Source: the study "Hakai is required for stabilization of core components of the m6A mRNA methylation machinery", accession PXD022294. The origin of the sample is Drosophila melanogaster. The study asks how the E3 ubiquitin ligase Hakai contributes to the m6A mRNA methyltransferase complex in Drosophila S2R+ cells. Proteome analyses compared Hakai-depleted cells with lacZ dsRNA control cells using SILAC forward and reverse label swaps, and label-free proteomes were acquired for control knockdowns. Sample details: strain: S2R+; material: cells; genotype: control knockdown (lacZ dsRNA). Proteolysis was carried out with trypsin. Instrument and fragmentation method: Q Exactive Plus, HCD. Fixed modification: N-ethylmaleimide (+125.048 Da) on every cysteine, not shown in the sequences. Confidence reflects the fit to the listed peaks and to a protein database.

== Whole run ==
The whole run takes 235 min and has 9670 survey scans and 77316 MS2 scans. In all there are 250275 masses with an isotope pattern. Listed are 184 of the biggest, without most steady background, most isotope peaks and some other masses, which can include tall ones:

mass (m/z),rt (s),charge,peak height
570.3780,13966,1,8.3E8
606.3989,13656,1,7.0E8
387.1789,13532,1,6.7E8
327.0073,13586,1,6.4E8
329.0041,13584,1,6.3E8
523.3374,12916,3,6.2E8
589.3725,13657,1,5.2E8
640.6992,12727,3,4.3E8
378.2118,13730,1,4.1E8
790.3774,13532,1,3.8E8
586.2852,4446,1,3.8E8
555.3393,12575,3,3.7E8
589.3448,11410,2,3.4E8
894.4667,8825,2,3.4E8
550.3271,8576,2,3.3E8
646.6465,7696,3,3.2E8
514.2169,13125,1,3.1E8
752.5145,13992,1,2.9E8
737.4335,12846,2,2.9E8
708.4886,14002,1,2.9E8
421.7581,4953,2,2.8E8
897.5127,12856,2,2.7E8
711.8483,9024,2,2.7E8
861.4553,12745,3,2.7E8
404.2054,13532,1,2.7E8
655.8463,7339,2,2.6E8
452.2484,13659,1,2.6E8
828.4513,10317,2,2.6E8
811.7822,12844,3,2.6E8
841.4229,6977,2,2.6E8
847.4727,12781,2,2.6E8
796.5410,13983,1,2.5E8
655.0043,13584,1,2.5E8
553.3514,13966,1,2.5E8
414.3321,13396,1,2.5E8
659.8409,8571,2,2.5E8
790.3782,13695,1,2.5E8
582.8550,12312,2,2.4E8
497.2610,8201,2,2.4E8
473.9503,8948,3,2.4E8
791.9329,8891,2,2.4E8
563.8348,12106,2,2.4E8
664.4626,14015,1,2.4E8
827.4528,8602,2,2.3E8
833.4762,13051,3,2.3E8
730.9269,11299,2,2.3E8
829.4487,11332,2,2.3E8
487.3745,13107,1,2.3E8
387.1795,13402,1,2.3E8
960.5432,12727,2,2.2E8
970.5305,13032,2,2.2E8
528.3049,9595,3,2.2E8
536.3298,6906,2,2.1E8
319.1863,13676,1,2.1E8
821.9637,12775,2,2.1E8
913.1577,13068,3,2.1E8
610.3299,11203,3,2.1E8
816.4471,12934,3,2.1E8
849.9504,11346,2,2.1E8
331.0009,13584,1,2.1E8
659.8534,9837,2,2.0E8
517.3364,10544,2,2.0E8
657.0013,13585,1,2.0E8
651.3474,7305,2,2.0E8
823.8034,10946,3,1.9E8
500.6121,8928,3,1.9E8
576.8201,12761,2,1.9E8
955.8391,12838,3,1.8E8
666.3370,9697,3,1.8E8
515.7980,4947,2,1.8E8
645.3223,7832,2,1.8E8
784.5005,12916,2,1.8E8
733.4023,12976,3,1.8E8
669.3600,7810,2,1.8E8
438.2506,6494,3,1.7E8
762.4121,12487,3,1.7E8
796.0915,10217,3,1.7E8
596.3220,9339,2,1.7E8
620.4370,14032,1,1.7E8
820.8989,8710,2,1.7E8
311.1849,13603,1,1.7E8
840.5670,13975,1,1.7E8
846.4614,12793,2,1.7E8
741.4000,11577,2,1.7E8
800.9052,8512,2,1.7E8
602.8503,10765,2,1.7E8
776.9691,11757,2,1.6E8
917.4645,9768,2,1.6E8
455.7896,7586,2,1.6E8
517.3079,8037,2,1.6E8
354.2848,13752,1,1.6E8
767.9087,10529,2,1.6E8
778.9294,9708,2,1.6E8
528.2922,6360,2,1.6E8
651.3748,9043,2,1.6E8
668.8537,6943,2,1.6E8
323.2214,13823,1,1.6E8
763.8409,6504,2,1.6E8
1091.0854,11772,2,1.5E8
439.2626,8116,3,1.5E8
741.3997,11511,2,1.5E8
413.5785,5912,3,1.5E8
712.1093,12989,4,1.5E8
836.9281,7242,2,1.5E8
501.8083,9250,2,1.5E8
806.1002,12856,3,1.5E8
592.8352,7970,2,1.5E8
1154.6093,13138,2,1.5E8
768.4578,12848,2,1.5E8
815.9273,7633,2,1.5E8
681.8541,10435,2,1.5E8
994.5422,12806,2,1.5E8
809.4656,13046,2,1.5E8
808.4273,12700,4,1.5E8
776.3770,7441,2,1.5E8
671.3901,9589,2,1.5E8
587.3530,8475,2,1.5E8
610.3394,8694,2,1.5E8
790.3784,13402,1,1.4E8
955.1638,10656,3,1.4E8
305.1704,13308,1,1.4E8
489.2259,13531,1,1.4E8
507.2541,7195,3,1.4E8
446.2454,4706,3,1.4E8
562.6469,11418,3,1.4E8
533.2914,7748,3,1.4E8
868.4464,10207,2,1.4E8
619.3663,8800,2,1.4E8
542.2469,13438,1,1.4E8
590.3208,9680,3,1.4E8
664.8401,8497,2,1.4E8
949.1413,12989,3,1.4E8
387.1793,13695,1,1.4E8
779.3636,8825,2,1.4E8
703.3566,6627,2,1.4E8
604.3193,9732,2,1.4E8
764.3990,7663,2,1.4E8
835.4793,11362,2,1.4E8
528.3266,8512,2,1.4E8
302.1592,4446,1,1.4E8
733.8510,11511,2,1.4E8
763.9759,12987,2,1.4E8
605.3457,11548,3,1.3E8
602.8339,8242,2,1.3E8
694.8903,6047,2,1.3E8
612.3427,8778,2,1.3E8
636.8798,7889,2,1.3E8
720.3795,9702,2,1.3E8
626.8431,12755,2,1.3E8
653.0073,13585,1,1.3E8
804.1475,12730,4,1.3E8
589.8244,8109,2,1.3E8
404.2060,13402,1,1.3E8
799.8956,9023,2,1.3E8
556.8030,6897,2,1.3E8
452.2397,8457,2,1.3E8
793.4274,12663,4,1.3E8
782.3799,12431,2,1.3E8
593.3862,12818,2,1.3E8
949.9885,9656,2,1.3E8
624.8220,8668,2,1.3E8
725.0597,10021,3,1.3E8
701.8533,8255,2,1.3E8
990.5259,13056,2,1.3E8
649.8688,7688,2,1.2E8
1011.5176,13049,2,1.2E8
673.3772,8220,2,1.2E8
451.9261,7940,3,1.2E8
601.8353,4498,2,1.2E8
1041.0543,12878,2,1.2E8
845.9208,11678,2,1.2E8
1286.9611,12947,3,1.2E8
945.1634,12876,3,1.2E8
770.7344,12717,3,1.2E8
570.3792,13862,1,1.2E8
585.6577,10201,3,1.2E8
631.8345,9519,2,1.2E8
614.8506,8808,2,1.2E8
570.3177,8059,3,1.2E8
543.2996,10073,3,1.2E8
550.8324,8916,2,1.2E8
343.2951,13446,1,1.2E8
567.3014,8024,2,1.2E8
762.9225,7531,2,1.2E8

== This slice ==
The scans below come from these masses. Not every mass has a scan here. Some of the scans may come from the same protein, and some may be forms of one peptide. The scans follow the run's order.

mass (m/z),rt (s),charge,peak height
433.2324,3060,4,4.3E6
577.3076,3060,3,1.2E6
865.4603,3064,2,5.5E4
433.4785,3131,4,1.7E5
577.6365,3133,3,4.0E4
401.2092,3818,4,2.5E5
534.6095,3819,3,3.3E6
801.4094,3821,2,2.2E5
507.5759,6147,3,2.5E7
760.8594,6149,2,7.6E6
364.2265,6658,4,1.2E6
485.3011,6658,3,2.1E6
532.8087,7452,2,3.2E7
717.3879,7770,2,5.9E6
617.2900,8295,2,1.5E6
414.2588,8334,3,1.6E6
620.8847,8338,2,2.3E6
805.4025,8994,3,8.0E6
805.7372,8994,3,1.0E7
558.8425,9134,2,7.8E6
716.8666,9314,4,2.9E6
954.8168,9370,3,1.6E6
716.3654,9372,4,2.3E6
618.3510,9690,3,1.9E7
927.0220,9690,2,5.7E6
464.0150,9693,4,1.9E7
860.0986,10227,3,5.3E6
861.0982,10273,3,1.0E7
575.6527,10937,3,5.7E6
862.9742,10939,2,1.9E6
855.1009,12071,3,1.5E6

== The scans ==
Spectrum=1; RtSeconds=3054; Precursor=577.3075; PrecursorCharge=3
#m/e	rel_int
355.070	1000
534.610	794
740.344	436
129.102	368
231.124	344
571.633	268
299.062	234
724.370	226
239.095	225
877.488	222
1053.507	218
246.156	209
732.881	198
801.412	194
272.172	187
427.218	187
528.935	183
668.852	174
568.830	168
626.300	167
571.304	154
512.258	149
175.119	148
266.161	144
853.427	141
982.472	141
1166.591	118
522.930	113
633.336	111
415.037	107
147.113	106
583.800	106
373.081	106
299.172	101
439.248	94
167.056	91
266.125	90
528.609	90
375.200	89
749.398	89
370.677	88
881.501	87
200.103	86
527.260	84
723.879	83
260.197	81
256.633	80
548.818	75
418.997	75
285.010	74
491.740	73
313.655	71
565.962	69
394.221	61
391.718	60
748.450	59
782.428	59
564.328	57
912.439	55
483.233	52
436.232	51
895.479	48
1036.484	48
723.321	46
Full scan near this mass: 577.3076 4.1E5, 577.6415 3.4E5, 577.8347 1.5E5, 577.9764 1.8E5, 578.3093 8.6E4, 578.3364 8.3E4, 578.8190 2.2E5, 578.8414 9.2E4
Annotated peaks:
mz,ion
175.12,y1
246.16,y2
375.20,y3
512.26,y4
256.63,y4^2
626.30,y5
313.66,y5^2
740.34,y6
370.68,y6^2
853.43,y7
427.22,y7^2
982.47,y8
491.74,y8^2
1053.51,y9
527.26,y9^2
1166.59,y10
583.80,y10^2
633.34,y11^2
668.85,y12^2
732.88,y13^2
801.41,y14^2
534.61,y14^3
266.16,b2
394.22,b3
564.33,b5
748.45,b7
877.49,b8
439.25,b8^2
723.32,y6-17
1036.48,y9-17
723.88,y13-18^2
724.37,y13-17^2
571.30,p-18^3
571.63,p-17^3
200.10,int QA
266.13,int HQ
299.17,int QAV
436.23,int HQAV
Proposed peptide: KHQAVLAEINNHEAR - 0.99
Source protein: Spectrin alpha chain (alpha-Spec, P13395)

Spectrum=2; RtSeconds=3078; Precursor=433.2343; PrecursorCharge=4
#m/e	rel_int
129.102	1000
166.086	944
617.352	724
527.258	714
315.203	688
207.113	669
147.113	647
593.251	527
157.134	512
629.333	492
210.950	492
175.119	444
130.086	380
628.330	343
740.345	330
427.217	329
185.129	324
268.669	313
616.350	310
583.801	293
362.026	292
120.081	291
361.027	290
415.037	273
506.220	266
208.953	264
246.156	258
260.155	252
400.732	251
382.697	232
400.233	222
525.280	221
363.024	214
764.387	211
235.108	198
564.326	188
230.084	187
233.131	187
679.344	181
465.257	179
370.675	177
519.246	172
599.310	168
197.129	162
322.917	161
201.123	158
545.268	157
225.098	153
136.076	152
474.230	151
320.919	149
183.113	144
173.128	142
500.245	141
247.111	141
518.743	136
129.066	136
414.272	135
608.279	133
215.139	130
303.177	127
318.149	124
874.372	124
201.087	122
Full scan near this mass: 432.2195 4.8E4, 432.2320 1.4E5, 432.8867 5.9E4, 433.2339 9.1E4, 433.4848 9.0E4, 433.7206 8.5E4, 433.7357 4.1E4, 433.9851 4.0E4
The same neutral mass as scan 1, at another charge and at about the same time. The peaks in common include that scan's b5, y1, y2, y6, y6^2, y7^2, y9^2 and y10^2.
Annotated peaks:
mz,ion
175.12,y1
246.16,y2
740.35,y6
370.68,y6^2
427.22,y7^2
527.26,y9^2
583.80,y10^2
465.26,b4
233.13,b4^2
564.33,b5
518.74,y9-17^2
519.25,y9-17^2+i
Proposed peptide: KHQAVLAEINNHEAR - 0.99
Source protein: Spectrin alpha chain (alpha-Spec, P13395)

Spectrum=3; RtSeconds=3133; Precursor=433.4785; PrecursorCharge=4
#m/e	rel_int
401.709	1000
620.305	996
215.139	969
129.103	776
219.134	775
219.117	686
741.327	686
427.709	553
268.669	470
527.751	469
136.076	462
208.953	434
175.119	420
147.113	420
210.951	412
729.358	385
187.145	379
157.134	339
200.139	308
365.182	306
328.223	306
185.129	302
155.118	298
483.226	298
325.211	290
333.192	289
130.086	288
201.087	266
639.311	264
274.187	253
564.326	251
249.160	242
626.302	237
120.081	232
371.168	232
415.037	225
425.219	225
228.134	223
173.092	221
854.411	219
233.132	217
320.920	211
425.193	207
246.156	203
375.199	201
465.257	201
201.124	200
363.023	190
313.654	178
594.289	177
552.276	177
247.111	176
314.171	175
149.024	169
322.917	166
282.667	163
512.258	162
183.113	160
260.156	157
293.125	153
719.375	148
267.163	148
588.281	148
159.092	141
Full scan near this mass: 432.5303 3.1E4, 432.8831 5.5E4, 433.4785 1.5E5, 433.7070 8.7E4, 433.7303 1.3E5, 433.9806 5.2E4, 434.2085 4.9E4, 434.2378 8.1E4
Relative to scan 2, this peptide measures about 0.98 Da heavier. Recurring here: scan 2's b4, b4^2, b5, y1 and y2. Moved by the same mass, divided by the ion's charge: that scan's y6 to 741.33, y6^2 to 371.17, y7^2 to 427.71, y9^2 to 527.75.
Annotated peaks:
mz,ion
175.12,y1
246.16,y2
375.20,y3
512.26,y4
626.30,y5
313.65,y5^2
741.33,y6
371.17,y6^2
854.41,y7
427.71,y7^2
527.75,y9^2
465.26,b4
233.13,b4^2
564.33,b5
282.67,b5^2
483.23,y8-18^2
314.17,int LAE
Proposed peptide: KHQAVLAEIN[Deamidated]NHEAR - 0.99
Source protein: Spectrin alpha chain (alpha-Spec, P13395)

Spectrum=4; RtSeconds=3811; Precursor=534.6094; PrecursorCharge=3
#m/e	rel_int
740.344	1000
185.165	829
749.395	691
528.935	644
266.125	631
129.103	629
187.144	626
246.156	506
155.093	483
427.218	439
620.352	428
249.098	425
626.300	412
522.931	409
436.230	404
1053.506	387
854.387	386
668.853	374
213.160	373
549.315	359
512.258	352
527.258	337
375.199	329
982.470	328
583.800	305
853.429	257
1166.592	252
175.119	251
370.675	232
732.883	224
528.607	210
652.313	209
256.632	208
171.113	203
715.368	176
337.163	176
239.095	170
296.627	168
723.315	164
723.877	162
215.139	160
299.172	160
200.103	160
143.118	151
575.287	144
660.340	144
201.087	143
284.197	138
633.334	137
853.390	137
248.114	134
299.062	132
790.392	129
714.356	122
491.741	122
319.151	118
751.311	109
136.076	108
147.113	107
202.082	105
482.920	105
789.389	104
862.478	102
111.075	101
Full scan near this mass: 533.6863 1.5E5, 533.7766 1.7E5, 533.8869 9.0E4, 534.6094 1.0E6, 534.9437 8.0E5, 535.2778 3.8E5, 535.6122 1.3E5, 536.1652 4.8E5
Against scan 1, the neutral mass is about 128.09 Da lighter. The peaks in common include scan 1's y8^2, y9, y9^2, y10, y10^2, y11^2, y12^2 and y13^2. Moved by the same mass: scan 1's b3 to 266.13 (b2 here), b5 to 436.23 (b4 here), b7 to 620.35 (b6 here), b8 to 749.40 (b7 here).
Annotated peaks:
mz,ion
175.12,y1
246.16,y2
375.20,y3
512.26,y4
256.63,y4^2
626.30,y5
740.34,y6
370.68,y6^2
853.43,y7
427.22,y7^2
982.47,y8
491.74,y8^2
1053.51,y9
527.26,y9^2
1166.59,y10
583.80,y10^2
633.33,y11^2
668.85,y12^2
732.88,y13^2
266.13,b2
337.16,b3
436.23,b4
549.32,b5
620.35,b6
749.40,b7
862.48,b8
714.36,b13^2
723.32,y6-17
575.29,y10-17^2
660.34,y12-17^2
723.88,y13-18^2
248.11,b2-18
249.10,b2-17
319.15,b3-18
528.61,p-18^3
528.94,p-17^3
143.12,int AV-28
171.11,int AV
185.17,int VL-28
200.10,int QA
201.09,int AE
213.16,int VL
284.20,int AVL
299.17,int QAV
Proposed peptide: HQAVLAEINNHEAR - 0.99
Source protein: Spectrin alpha chain (alpha-Spec, P13395)

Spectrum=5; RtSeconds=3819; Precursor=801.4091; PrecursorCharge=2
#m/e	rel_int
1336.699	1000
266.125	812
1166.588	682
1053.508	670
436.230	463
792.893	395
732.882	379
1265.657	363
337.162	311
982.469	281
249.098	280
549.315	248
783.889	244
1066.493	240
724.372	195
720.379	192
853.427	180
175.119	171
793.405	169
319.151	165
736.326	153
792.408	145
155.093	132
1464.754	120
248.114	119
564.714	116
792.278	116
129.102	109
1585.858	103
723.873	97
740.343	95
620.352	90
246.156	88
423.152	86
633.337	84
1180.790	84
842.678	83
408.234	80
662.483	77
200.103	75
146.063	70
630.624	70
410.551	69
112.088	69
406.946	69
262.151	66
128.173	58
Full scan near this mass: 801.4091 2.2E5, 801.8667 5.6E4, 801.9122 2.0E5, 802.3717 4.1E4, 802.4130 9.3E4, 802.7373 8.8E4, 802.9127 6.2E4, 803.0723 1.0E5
Same neutral mass as scan 4, at another charge and at about the same time. The peaks in common include scan 4's y2, y6, y7, y8, y9, y10, y11^2 and y13^2.
Annotated peaks:
mz,ion
175.12,y1
246.16,y2
740.34,y6
853.43,y7
982.47,y8
1053.51,y9
1166.59,y10
1265.66,y11
633.34,y11^2
1336.70,y12
1464.75,y13
732.88,y13^2
266.13,b2
337.16,b3
436.23,b4
549.32,b5
620.35,b6
723.87,y13-18^2
724.37,y13-17^2
248.11,b2-18
249.10,b2-17
319.15,b3-18
408.23,a4
792.41,p-18^2
792.89,p-17^2
200.10,int QA
112.09,imm(R-17)
Proposed peptide: HQAVLAEINNHEAR - 0.99
Source protein: Spectrin alpha chain (alpha-Spec, P13395)

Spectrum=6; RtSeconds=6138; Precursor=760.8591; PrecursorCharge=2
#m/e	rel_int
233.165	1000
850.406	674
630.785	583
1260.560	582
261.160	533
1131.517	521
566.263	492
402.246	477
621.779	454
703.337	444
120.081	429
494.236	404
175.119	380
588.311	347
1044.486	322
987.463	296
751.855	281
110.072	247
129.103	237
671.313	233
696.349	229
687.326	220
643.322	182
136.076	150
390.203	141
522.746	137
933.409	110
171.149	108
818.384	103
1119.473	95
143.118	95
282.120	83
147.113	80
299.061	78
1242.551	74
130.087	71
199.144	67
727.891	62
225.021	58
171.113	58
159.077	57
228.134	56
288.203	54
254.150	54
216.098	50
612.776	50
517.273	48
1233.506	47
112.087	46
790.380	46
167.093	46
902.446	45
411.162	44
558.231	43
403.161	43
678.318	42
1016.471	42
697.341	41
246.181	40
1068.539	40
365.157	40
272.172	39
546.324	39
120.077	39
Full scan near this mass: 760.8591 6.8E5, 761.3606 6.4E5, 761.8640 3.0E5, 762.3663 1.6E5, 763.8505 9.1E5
Annotated peaks:
mz,ion
175.12,y1
288.20,y2
402.25,y3
517.27,y4
588.31,y5
703.34,y6
850.41,y7
987.46,y8
494.24,y8^2
1044.49,y9
522.75,y9^2
1131.52,y10
566.26,y10^2
1260.56,y11
630.79,y11^2
687.33,y12^2
261.16,b2
390.20,b3
671.31,b6
818.38,b7
933.41,b8
1119.47,b10
1233.51,b11
1242.55,y11-18
621.78,y11-18^2
678.32,y12-18^2
233.17,a2
643.32,a6
751.86,p-18^2
228.13,int NI
282.12,int SGH
411.16,int ESGH
110.07,imm(H)
112.09,imm(R-17)
120.08,imm(F)
Proposed peptide: FIESGHFDADNIR - 0.99
Source protein: Spectrin alpha chain (alpha-Spec, P13395)

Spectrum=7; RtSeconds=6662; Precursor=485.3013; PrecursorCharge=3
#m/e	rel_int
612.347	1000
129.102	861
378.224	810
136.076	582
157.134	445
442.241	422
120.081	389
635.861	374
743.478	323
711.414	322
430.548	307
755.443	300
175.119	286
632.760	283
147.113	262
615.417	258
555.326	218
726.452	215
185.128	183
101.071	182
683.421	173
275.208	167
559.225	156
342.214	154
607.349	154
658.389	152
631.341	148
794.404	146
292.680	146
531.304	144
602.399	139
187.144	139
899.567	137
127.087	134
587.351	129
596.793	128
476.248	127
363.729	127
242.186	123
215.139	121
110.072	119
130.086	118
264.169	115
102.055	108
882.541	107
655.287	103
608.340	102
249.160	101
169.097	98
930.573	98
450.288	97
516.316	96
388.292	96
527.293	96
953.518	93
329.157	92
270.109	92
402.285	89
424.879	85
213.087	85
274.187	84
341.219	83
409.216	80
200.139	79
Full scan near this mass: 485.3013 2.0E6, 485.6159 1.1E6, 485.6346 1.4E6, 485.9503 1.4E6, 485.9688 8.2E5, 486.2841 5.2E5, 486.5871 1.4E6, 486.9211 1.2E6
Annotated peaks:
mz,ion
147.11,y1
275.21,y2
388.29,y3
615.42,y5
743.48,y6
899.57,y8
450.29,y8^2
329.16,b3
442.24,b4
555.33,b5
612.35,b6
711.41,b7
953.52,b9
129.10,y1-18
130.09,y1-17
726.45,y6-17
363.73,y6-17^2
882.54,y8-17
683.42,a7
341.22,int NLI
101.07,imm(Q)
Proposed peptide: GRDLIGVQNLIKK - 0.99
Source protein: Spectrin alpha chain (alpha-Spec, P13395)

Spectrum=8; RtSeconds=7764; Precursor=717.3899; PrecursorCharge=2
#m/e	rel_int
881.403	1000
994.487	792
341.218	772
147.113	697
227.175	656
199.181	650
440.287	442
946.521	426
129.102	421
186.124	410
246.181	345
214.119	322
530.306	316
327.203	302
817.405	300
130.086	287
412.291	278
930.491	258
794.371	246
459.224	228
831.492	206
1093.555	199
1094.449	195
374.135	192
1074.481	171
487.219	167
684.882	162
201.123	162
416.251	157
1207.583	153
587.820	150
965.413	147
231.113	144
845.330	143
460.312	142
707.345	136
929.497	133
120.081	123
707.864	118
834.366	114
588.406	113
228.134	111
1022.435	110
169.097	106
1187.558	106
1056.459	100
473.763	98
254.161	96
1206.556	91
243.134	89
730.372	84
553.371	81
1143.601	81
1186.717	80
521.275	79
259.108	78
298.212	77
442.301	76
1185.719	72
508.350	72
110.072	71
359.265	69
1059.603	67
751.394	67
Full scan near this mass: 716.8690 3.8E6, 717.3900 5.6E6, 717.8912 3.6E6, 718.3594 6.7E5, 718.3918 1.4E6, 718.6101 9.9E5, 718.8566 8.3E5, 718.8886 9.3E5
Annotated peaks:
mz,ion
147.11,y1
521.28,y4
707.35,y6
794.37,y7
881.40,y8
994.49,y9
1093.56,y10
227.18,b2
341.22,b3
440.29,b4
553.37,b5
129.10,y1-18
130.09,y1-17
730.37,y7-64
817.41,y8-64
930.49,y9-64
1143.60,y11-64
199.18,a2
412.29,a4
186.12,int NV-28
201.12,int IS
214.12,int NV
228.13,int LN
327.20,int LNV
Proposed peptide: LLNVISSGENM[Oxidation]LK - 0.99
Source protein: Spectrin alpha chain (alpha-Spec, P13395)

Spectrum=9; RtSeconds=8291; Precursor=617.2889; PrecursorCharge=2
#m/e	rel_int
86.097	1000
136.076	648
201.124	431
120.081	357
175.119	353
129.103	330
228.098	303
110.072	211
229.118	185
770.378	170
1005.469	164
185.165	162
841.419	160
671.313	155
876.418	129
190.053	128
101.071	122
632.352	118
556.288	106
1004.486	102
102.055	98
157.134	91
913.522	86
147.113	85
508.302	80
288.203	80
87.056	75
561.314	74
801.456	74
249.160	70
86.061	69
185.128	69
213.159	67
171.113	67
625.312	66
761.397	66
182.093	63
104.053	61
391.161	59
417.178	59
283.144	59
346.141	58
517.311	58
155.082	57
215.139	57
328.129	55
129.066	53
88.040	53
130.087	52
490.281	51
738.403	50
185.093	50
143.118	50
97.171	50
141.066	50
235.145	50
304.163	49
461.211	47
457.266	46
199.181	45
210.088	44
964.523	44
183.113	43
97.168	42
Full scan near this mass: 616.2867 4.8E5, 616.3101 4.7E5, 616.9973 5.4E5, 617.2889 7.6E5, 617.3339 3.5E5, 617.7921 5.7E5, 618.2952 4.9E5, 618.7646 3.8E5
Annotated peaks:
mz,ion
175.12,y1
288.20,y2
490.28,y3
561.31,y4
632.35,y5
761.40,y6
876.42,y7
1005.47,y8
229.12,b2
88.04,a1
201.12,a2
86.10,imm(L/I)
102.06,imm(E)
Proposed peptide: DLEDEAAW[Oxidation]IR - 0.90
Source protein: Spectrin alpha chain (alpha-Spec, P13395)

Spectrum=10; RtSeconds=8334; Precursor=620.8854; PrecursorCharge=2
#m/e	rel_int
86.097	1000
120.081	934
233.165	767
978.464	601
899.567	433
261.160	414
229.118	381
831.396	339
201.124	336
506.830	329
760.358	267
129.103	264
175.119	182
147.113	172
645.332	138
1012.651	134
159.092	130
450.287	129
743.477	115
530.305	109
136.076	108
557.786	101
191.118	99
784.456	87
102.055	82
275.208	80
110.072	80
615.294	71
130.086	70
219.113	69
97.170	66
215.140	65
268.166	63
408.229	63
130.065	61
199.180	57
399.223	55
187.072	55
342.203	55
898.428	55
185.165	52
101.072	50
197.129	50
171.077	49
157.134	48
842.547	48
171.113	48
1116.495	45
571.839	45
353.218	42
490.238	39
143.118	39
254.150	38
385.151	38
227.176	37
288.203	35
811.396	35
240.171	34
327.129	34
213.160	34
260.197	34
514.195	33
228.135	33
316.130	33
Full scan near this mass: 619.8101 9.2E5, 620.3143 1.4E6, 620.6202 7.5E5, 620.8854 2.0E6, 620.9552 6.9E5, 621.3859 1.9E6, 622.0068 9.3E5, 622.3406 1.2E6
Against scan 7, this peptide measures about 213.13 Da lighter. Recurring here: that scan's y1, y2, y6, y8 and y8^2. Shifted by that mass: scan 7's b4 to 229.12 (b2 here), b5 to 342.20 (b3 here), b6 to 399.22 (b4 here).
Annotated peaks:
mz,ion
147.11,y1
275.21,y2
743.48,y6
842.55,y7
899.57,y8
450.29,y8^2
1012.65,y9
506.83,y9^2
229.12,b2
342.20,b3
399.22,b4
129.10,y1-18
130.09,y1-17
201.12,a2
86.10,imm(L/I)
101.07,imm(Q)
Proposed peptide: DLIGVQNLIKK - 0.99
Source protein: Spectrin alpha chain (alpha-Spec, P13395)
Probably co-isolated: FLFADDNQLR, 2+, precursor 619.81. Ions: y1 175.12, b2 261.16, y2 288.20, b3 408.23, y4 530.31, y5 645.33, y6 760.36, y7 831.40, y8 978.46

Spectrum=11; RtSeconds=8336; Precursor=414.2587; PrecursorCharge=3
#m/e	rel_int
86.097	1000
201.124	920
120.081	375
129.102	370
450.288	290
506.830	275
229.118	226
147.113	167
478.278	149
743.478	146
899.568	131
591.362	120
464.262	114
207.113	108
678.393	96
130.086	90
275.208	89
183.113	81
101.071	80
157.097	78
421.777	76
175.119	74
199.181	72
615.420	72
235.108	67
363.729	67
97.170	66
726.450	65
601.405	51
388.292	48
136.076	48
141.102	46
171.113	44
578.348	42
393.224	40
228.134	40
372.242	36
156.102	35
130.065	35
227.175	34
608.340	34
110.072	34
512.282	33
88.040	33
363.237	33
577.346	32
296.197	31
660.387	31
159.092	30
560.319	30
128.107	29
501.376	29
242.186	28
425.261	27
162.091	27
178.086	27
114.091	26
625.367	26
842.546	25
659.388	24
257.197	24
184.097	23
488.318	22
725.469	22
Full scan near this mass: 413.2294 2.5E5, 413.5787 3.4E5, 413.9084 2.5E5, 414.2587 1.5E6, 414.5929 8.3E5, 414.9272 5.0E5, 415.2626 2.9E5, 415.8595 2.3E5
Same neutral mass as scan 10, in a different charge state and at about the same time. The peaks in common include that scan's b2, y1, y2, y6, y7, y8, y8^2 and y9^2.
Annotated peaks:
mz,ion
147.11,y1
275.21,y2
388.29,y3
501.38,y4
615.42,y5
743.48,y6
372.24,y6^2
842.55,y7
421.78,y7^2
899.57,y8
450.29,y8^2
506.83,y9^2
229.12,b2
129.10,y1-18
130.09,y1-17
257.20,y2-18
726.45,y6-17
363.73,y6-17^2
608.34,b6-18
88.04,a1
201.12,a2
157.10,int GV
171.11,int IG
199.18,int LI-28
227.18,int LI
228.13,int VQ
242.19,int IK
86.10,imm(L/I)
101.07,imm(Q)
Proposed peptide: DLIGVQNLIKK - 0.99
Source protein: Spectrin alpha chain (alpha-Spec, P13395)

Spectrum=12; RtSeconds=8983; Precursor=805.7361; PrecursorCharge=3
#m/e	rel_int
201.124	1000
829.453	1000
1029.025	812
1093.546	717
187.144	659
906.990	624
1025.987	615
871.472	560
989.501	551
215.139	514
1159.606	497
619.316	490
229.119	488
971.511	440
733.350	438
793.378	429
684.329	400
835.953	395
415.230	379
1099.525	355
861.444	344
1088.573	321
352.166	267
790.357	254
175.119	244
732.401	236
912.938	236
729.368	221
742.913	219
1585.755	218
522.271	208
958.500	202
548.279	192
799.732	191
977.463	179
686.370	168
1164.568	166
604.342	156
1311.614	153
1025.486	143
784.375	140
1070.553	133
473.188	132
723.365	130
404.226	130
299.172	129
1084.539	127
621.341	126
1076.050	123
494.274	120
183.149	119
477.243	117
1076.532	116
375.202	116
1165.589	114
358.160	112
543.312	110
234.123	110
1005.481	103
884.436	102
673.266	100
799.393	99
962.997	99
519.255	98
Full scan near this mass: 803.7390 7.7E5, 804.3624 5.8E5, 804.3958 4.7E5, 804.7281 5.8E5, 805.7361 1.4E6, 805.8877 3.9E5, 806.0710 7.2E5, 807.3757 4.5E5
Annotated peaks:
mz,ion
175.12,y1
477.24,y4
548.28,y5
619.32,y6
732.40,y7
829.45,y8
415.23,y8^2
958.50,y9
686.37,y12^2
742.91,y13^2
835.95,y14^2
871.47,y15^2
906.99,y16^2
971.51,y17^2
1029.03,y18^2
1093.55,y19^2
729.37,y19^3
229.12,b2
358.16,b3
473.19,b4
673.27,b6
1585.76,b13
793.38,b13^2
963.00,y17-17^2
1084.54,y19-18^2
784.38,b13-18^2
201.12,a2
799.39,p-18^3
799.73,p-17^3
Proposed peptide: DLEDEAAWIREKEPIAASTNR isolated at M+1 - 0.99
Source protein: Spectrin alpha chain (alpha-Spec, P13395)

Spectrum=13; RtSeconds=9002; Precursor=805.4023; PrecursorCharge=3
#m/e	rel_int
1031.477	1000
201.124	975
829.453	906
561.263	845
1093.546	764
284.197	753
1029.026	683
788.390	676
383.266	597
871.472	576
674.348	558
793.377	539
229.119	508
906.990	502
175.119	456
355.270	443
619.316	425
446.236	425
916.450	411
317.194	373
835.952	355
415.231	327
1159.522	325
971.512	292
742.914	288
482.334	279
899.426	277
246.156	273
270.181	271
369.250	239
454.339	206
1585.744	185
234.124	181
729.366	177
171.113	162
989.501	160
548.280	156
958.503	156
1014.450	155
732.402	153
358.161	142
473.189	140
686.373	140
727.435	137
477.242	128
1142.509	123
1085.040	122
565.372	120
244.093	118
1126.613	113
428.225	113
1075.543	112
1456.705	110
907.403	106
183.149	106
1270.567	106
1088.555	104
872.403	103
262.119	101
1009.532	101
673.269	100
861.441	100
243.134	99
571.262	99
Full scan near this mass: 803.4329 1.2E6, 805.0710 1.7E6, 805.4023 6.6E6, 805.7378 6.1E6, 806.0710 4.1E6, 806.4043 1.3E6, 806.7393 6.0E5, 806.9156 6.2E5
Annotated peaks:
mz,ion
175.12,y1
477.24,y4
548.28,y5
619.32,y6
732.40,y7
829.45,y8
415.23,y8^2
958.50,y9
686.37,y12^2
742.91,y13^2
835.95,y14^2
871.47,y15^2
906.99,y16^2
971.51,y17^2
1029.03,y18^2
1093.55,y19^2
729.37,y19^3
229.12,b2
358.16,b3
473.19,b4
673.27,b6
1456.71,b12
1585.74,b13
793.38,b13^2
1085.04,y19-17^2
201.12,a2
243.13,int LE
Proposed peptide: DLEDEAAWIREKEPIAASTNR - 0.99
Source protein: Spectrin alpha chain (alpha-Spec, P13395)

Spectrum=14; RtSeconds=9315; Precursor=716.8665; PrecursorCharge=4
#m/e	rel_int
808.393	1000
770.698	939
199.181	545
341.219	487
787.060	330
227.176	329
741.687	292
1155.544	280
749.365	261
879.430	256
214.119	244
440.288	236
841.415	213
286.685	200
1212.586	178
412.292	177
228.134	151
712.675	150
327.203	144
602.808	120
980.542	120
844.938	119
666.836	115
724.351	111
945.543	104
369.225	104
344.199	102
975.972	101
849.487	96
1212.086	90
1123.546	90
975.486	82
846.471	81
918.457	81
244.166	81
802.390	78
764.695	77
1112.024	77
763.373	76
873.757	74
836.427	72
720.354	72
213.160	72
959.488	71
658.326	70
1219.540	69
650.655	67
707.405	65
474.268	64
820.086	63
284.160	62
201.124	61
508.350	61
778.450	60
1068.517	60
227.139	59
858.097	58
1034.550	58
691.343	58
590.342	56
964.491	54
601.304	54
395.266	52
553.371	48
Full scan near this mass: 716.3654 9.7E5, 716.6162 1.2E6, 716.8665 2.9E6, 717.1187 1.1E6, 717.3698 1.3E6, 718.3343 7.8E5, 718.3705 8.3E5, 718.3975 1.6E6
Annotated peaks:
mz,ion
286.69,y4^2
344.20,y5^2
602.81,y10^2
666.84,y11^2
724.35,y12^2
844.94,y14^2
918.46,y15^2
975.49,y16^2
650.66,y16^3
1068.52,y18^2
712.68,y18^3
1112.02,y19^2
741.69,y19^3
1155.54,y20^2
770.70,y20^3
1212.09,y21^2
808.39,y21^3
841.42,y22^3
879.43,y23^3
227.18,b2
341.22,b3
440.29,b4
553.37,b5
658.33,y11-17^2
836.43,y14-17^2
1123.55,y20-64^2
199.18,a2
412.29,a4
201.12,int IS
213.16,int VI
214.12,int NV
228.13,int LN
327.20,int LNV
1212.59,y21^2+i
Proposed peptide: LLNVISSGENM[Oxidation]LKDQPFASDDIRQR isolated at M+2 - 0.99
Source protein: Spectrin alpha chain (alpha-Spec, P13395)

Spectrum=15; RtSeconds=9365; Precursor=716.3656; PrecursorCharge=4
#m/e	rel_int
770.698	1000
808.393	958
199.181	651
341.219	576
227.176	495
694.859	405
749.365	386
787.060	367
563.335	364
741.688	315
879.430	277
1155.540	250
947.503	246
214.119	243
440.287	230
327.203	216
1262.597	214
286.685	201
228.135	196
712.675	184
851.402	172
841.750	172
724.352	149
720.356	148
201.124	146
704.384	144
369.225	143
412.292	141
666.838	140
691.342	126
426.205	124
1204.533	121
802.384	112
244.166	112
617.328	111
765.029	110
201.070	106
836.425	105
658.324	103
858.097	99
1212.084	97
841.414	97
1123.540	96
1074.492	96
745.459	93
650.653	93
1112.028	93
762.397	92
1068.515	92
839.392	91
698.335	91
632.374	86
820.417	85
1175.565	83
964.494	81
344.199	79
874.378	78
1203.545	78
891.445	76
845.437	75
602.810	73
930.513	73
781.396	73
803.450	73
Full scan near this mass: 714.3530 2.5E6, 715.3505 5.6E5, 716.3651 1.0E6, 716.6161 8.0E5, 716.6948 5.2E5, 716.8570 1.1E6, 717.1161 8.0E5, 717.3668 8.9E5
Compared with scan 8, this peptide measures about 1428.67 Da heavier. Recurring here: that scan's b2, b3 and b4.
Annotated peaks:
mz,ion
286.69,y4^2
344.20,y5^2
602.81,y10^2
666.84,y11^2
724.35,y12^2
650.65,y16^3
1068.52,y18^2
712.68,y18^3
1112.03,y19^2
741.69,y19^3
1155.54,y20^2
770.70,y20^3
1212.08,y21^2
808.39,y21^3
841.41,y22^3
879.43,y23^3
227.18,b2
341.22,b3
440.29,b4
658.32,y11-17^2
836.43,y14-17^2
1123.54,y20-64^2
199.18,a2
412.29,a4
201.12,int IS
214.12,int NV
228.14,int LN
327.20,int LNV
841.75,y22^3+i
Proposed peptide: LLNVISSGENM[Oxidation]LKDQPFASDDIRQR - 0.99
Source protein: Spectrin alpha chain (alpha-Spec, P13395)

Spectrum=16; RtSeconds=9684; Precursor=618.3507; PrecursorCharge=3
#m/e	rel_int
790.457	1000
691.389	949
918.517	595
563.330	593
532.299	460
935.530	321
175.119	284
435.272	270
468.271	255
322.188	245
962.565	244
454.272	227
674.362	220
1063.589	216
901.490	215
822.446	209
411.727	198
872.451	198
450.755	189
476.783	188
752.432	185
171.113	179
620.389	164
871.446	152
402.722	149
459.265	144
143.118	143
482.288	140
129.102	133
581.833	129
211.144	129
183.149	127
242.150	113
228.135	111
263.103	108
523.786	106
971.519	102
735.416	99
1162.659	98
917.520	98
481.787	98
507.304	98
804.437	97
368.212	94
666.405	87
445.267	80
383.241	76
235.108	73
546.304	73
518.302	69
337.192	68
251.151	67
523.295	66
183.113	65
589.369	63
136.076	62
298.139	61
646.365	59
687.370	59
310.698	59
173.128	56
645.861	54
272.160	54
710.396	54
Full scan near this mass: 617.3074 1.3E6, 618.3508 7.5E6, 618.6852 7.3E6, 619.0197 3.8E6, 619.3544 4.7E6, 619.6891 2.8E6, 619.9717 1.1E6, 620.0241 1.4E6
Annotated peaks:
mz,ion
175.12,y1
322.19,y2
435.27,y3
563.33,y4
691.39,y5
790.46,y6
918.52,y7
507.30,b4
620.39,b5
310.70,b5^2
735.42,b6
368.21,b6^2
822.45,b7
411.73,b7^2
935.53,b8
468.27,b8^2
1063.59,b9
532.30,b9^2
1162.66,b10
581.83,b10^2
645.86,b11^2
546.30,y4-17
674.36,y5-17
901.49,y7-17
804.44,b7-18
402.72,b7-18^2
917.52,b8-18
459.27,b8-18^2
523.30,b9-18^2
523.79,b9-17^2
228.14,int QV
242.15,int LQ
251.15,int HL
646.37,b11^2+i
Proposed peptide: KQHLLDSLQVQQLFR - 0.99
Source protein: Spectrin alpha chain (alpha-Spec, P13395)

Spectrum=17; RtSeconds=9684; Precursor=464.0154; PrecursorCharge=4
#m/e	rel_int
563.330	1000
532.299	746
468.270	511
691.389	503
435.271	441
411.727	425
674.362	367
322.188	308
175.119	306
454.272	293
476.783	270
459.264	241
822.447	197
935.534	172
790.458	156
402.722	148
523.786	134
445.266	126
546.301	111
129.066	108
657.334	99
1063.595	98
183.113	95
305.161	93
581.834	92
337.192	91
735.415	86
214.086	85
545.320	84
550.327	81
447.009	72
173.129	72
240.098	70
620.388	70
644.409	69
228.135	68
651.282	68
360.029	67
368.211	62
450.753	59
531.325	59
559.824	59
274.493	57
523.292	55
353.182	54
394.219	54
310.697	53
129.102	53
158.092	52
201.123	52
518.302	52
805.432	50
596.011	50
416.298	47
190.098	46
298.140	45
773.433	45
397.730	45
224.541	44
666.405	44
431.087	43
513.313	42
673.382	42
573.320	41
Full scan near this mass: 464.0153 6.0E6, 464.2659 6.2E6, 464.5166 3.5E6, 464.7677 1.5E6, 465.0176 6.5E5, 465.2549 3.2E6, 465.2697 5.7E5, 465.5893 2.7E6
Same neutral mass as scan 16, at another charge and at about the same time. Shared peaks include that scan's b9^2, b10^2, y1, y2, y3, y4, y5 and y6.
Annotated peaks:
mz,ion
175.12,y1
322.19,y2
435.27,y3
563.33,y4
691.39,y5
790.46,y6
559.82,y9^2
394.22,b3
620.39,b5
310.70,b5^2
735.42,b6
368.21,b6^2
822.45,b7
411.73,b7^2
935.53,b8
468.27,b8^2
1063.60,b9
532.30,b9^2
581.83,b10^2
158.09,y1-17
305.16,y2-17
545.32,y4-18
546.30,y4-17
674.36,y5-17
773.43,y6-17
402.72,b7-18^2
459.26,b8-18^2
523.29,b9-18^2
523.79,b9-17^2
573.32,b10-17^2
173.13,int SL-28
183.11,int SL-18
201.12,int SL
228.14,int QV
Proposed peptide: KQHLLDSLQVQQLFR - 0.99
Source protein: Spectrin alpha chain (alpha-Spec, P13395)

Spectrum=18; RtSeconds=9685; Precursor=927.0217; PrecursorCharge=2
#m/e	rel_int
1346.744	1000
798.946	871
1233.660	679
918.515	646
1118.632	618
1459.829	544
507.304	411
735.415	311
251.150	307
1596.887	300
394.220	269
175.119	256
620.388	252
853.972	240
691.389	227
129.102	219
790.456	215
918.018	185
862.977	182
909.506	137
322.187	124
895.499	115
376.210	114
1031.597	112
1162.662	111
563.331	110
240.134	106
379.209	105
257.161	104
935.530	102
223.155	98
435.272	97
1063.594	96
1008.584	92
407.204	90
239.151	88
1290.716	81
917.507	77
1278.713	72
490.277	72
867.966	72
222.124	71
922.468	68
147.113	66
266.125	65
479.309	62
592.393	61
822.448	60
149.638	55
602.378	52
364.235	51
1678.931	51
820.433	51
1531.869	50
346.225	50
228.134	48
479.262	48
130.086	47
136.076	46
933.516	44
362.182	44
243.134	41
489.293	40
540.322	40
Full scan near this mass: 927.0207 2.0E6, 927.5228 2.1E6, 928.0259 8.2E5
Same neutral mass as scan 16, in a different charge state and at about the same time. Recurring here: scan 16's b10, y1, y2, y3, y4, y5, y6 and y7.
Annotated peaks:
mz,ion
175.12,y1
322.19,y2
435.27,y3
563.33,y4
691.39,y5
790.46,y6
918.52,y7
1031.60,y8
1118.63,y9
1233.66,y10
1346.74,y11
1459.83,y12
1596.89,y13
798.95,y13^2
862.98,y14^2
257.16,b2
394.22,b3
507.30,b4
620.39,b5
735.42,b6
822.45,b7
935.53,b8
1063.59,b9
1162.66,b10
1290.72,b11
1531.87,b13
1678.93,b14
853.97,y14-18^2
239.15,b2-18
240.13,b2-17
376.21,b3-18
489.29,b4-18
490.28,b4-17
602.38,b5-18
479.31,a4
592.39,a5
918.02,p-18^2
223.16,int HL-28
228.13,int QV
251.15,int HL
266.13,int QH
364.24,int HLL
379.21,int QHL
479.26,int HLLD
Proposed peptide: KQHLLDSLQVQQLFR - 0.99
Source protein: Spectrin alpha chain (alpha-Spec, P13395)

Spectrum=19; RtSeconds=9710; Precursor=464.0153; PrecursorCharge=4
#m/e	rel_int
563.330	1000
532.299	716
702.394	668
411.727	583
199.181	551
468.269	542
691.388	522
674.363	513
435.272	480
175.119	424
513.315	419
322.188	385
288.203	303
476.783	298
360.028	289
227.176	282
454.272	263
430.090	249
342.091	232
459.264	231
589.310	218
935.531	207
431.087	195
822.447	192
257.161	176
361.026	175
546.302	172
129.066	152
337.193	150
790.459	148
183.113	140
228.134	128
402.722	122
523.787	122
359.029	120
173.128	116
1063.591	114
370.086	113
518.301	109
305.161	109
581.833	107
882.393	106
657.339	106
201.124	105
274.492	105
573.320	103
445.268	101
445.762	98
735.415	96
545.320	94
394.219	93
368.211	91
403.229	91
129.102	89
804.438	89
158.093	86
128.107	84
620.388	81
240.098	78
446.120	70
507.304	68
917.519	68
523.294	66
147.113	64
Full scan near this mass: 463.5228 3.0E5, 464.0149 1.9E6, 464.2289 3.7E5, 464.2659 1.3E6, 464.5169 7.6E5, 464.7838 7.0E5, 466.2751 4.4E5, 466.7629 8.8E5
Same precursor as scan 17 and at about the same time. Recurring here: that scan's b9^2, b10^2, y1, y2, y3, y4, y5 and y6.
Annotated peaks:
mz,ion
175.12,y1
322.19,y2
435.27,y3
563.33,y4
691.39,y5
790.46,y6
257.16,b2
394.22,b3
507.30,b4
620.39,b5
735.42,b6
368.21,b6^2
822.45,b7
411.73,b7^2
935.53,b8
468.27,b8^2
1063.59,b9
532.30,b9^2
581.83,b10^2
158.09,y1-17
305.16,y2-17
545.32,y4-18
546.30,y4-17
674.36,y5-17
804.44,b7-18
402.72,b7-18^2
917.52,b8-18
459.26,b8-18^2
523.29,b9-18^2
523.79,b9-17^2
573.32,b10-17^2
173.13,int SL-28
183.11,int SL-18
199.18,int LL-28
201.12,int SL
227.18,int LL
228.13,int QV
Proposed peptide: KQHLLDSLQVQQLFR - 0.99
Source protein: Spectrin alpha chain (alpha-Spec, P13395)

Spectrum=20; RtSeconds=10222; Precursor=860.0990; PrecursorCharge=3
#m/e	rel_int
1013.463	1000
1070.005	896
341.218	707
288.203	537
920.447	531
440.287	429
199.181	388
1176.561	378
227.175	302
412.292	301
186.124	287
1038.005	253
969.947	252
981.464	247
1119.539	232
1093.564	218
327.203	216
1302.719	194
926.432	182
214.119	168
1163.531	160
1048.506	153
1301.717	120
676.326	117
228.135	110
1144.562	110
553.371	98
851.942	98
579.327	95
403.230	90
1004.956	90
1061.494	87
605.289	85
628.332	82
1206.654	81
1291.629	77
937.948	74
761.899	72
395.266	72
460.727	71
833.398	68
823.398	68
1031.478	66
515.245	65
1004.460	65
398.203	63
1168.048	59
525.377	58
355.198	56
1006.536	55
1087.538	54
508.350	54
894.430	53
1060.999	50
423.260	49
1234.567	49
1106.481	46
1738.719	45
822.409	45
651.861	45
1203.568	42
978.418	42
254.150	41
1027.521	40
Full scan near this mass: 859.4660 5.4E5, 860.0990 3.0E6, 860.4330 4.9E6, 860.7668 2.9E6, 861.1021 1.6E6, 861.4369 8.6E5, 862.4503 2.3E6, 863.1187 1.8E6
Compared with scan 15, this peptide measures about 284.16 Da lighter. Recurring here: that scan's b2, b3 and b4. Moved by the same mass, divided by the ion's charge: that scan's y10^2 to 460.73 (y8^2 here), y18^2 to 926.43 (y16^2 here), y19^2 to 969.95 (y17^2 here), y20^2 to 1013.46 (y18^2 here), y21^2 to 1070.01 (y19^2 here).
Annotated peaks:
mz,ion
288.20,y2
403.23,y3
605.29,y5
676.33,y6
823.40,y7
920.45,y8
460.73,y8^2
1048.51,y9
1163.53,y10
1291.63,y11
833.40,y14^2
926.43,y16^2
969.95,y17^2
1013.46,y18^2
1070.01,y19^2
1119.54,y20^2
1176.56,y21^2
822.41,y22^3
227.18,b2
341.22,b3
440.29,b4
553.37,b5
1031.48,y9-17
894.43,y16-64^2
937.95,y17-64^2
981.46,y18-64^2
1004.46,y18-18^2
1004.96,y18-17^2
1038.01,y19-64^2
1061.00,y19-18^2
1061.49,y19-17^2
1087.54,y20-64^2
1144.56,y21-64^2
1168.05,y21-17^2
423.26,b4-17
199.18,a2
412.29,a4
525.38,a5
186.12,int NV-28
214.12,int NV
228.14,int LN
327.20,int LNV
Proposed peptide: LLNVISSGENM[Oxidation]LKDQPFASDDIR - 0.99
Source protein: Spectrin alpha chain (alpha-Spec, P13395)

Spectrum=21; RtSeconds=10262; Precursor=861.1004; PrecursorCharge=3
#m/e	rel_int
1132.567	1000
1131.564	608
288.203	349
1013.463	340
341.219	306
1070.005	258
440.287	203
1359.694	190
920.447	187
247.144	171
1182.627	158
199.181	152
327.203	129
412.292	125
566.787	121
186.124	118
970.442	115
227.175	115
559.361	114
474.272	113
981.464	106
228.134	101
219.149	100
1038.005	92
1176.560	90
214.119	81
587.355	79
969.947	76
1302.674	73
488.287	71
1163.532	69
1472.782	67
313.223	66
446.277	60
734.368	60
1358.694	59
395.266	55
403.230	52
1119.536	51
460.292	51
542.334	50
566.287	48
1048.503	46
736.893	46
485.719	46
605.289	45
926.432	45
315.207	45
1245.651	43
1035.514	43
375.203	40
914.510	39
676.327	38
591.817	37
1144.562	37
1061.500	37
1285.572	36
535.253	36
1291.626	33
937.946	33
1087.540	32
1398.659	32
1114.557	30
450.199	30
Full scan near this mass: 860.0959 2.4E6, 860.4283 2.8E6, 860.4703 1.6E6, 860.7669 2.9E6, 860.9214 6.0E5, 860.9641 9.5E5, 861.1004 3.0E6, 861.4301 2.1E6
Annotated peaks:
mz,ion
288.20,y2
403.23,y3
605.29,y5
676.33,y6
920.45,y8
1048.50,y9
1163.53,y10
1291.63,y11
926.43,y16^2
969.95,y17^2
1013.46,y18^2
1070.01,y19^2
1119.54,y20^2
1176.56,y21^2
227.18,b2
341.22,b3
440.29,b4
937.95,y17-64^2
981.46,y18-64^2
1038.01,y19-64^2
1061.50,y19-17^2
1087.54,y20-64^2
1144.56,y21-64^2
199.18,a2
313.22,a3
412.29,a4
327.20,int LNV
970.44,y17^2+i
Proposed peptide: LLNVISSGENM[Oxidation]LKDQPFASDDIR isolated at M+3 - 0.99
Source protein: Spectrin alpha chain (alpha-Spec, P13395)

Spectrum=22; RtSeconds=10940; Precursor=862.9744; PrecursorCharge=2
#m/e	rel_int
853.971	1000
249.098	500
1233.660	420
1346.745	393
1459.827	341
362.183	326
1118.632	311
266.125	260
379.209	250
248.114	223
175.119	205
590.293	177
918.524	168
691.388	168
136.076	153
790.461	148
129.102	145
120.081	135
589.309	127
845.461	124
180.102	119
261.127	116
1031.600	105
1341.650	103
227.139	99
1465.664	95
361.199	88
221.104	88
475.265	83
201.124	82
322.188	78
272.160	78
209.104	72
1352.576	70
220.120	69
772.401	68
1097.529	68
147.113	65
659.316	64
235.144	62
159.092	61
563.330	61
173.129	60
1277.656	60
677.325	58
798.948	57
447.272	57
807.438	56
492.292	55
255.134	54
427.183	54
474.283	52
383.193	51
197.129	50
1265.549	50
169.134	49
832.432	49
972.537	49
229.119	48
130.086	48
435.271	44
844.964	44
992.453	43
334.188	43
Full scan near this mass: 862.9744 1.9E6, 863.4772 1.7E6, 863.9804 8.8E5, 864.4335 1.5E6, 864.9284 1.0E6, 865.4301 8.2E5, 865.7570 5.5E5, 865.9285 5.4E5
Relative to scan 18, the neutral mass is about 128.09 Da lighter. The peaks in common include that scan's y6, y7, y8, y9, y10, y11, y12 and y13^2. Moved by the same mass: that scan's b3 to 266.13 (b2 here), b4 to 379.21 (b3 here), b5 to 492.29 (b4 here), b8 to 807.44 (b7 here).
Annotated peaks:
mz,ion
175.12,y1
322.19,y2
435.27,y3
563.33,y4
691.39,y5
790.46,y6
918.52,y7
1031.60,y8
1118.63,y9
1233.66,y10
1346.75,y11
1459.83,y12
798.95,y13^2
266.13,b2
379.21,b3
492.29,b4
807.44,b7
248.11,b2-18
249.10,b2-17
361.20,b3-18
362.18,b3-17
474.28,b4-18
475.27,b4-17
589.31,b5-18
590.29,b5-17
677.33,b6-17
853.97,p-18^2
173.13,int SL-28
201.12,int SL
229.12,int LD
120.08,imm(F)
Proposed peptide: QHLLDSLQVQQLFR - 0.99
Source protein: Spectrin alpha chain (alpha-Spec, P13395)

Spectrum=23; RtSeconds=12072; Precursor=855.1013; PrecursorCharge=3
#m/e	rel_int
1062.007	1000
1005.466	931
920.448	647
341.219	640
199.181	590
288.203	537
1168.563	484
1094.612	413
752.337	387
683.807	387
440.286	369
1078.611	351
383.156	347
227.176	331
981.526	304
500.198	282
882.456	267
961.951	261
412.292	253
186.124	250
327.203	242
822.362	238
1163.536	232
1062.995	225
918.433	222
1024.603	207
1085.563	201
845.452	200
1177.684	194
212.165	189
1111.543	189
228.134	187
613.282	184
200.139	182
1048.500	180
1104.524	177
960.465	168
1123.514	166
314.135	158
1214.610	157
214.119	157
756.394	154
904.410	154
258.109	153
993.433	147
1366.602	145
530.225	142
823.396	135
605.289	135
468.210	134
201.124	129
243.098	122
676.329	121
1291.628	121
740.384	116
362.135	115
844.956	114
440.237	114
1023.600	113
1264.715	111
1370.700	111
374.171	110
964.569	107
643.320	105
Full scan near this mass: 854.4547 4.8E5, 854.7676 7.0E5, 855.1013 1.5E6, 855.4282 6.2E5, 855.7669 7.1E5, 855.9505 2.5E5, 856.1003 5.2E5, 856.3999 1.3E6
Annotated peaks:
mz,ion
288.20,y2
605.29,y5
676.33,y6
823.40,y7
920.45,y8
1048.50,y9
1163.54,y10
1291.63,y11
918.43,y16^2
961.95,y17^2
1005.47,y18^2
1062.01,y19^2
1111.54,y20^2
1168.56,y21^2
227.18,b2
341.22,b3
440.29,b4
199.18,a2
412.29,a4
186.12,int NV-28
200.14,int LN-28
201.12,int IS
214.12,int NV
228.13,int LN
327.20,int LNV
Proposed peptide: LLNVISSGENMLKDQPFASDDIR isolated at M+1 - 0.99
Source protein: Spectrin alpha chain (alpha-Spec, P13395)

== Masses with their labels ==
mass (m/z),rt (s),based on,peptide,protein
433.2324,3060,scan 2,KHQAVLAEINNHEAR,alpha-Spec
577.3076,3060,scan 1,KHQAVLAEINNHEAR,alpha-Spec
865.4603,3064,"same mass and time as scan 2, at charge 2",KHQAVLAEINNHEAR,alpha-Spec
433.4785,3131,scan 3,KHQAVLAEIN[Deamidated]NHEAR,alpha-Spec
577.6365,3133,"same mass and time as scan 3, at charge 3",KHQAVLAEIN[Deamidated]NHEAR,alpha-Spec
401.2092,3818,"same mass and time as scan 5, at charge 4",HQAVLAEINNHEAR,alpha-Spec
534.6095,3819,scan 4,HQAVLAEINNHEAR,alpha-Spec
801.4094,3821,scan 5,HQAVLAEINNHEAR,alpha-Spec
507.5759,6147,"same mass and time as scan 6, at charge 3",FIESGHFDADNIR,alpha-Spec
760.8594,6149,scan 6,FIESGHFDADNIR,alpha-Spec
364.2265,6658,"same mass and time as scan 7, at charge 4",GRDLIGVQNLIKK,alpha-Spec
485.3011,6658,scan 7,GRDLIGVQNLIKK,alpha-Spec
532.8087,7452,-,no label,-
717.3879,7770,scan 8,LLNVISSGENM[Oxidation]LK,alpha-Spec
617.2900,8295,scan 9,DLEDEAAW[Oxidation]IR,alpha-Spec
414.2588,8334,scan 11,DLIGVQNLIKK,alpha-Spec
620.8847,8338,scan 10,DLIGVQNLIKK,alpha-Spec
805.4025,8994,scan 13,DLEDEAAWIREKEPIAASTNR,alpha-Spec
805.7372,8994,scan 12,DLEDEAAWIREKEPIAASTNR isolated at M+1,alpha-Spec
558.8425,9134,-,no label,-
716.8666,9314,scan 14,LLNVISSGENM[Oxidation]LKDQPFASDDIRQR isolated at M+2,alpha-Spec
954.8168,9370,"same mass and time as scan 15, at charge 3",LLNVISSGENM[Oxidation]LKDQPFASDDIRQR,alpha-Spec
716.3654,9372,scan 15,LLNVISSGENM[Oxidation]LKDQPFASDDIRQR,alpha-Spec
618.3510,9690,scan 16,KQHLLDSLQVQQLFR,alpha-Spec
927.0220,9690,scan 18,KQHLLDSLQVQQLFR,alpha-Spec
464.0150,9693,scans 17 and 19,KQHLLDSLQVQQLFR,alpha-Spec
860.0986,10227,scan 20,LLNVISSGENM[Oxidation]LKDQPFASDDIR,alpha-Spec
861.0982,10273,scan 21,LLNVISSGENM[Oxidation]LKDQPFASDDIR isolated at M+3,alpha-Spec
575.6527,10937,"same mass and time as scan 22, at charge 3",QHLLDSLQVQQLFR,alpha-Spec
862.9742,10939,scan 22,QHLLDSLQVQQLFR,alpha-Spec
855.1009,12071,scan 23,LLNVISSGENMLKDQPFASDDIR isolated at M+1,alpha-Spec

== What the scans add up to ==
- Scans 1, 2, 3, 4, 5, 6, 7, 8, 9, 10, 11, 12, 13, 14, 15, 16, 17, 18, 19, 20, 21, 22 and 23: 12 peptides of Spectrin alpha chain (alpha-Spec, P13395). These scans cover residues 747-759 and 780-867 of its 2415 residues.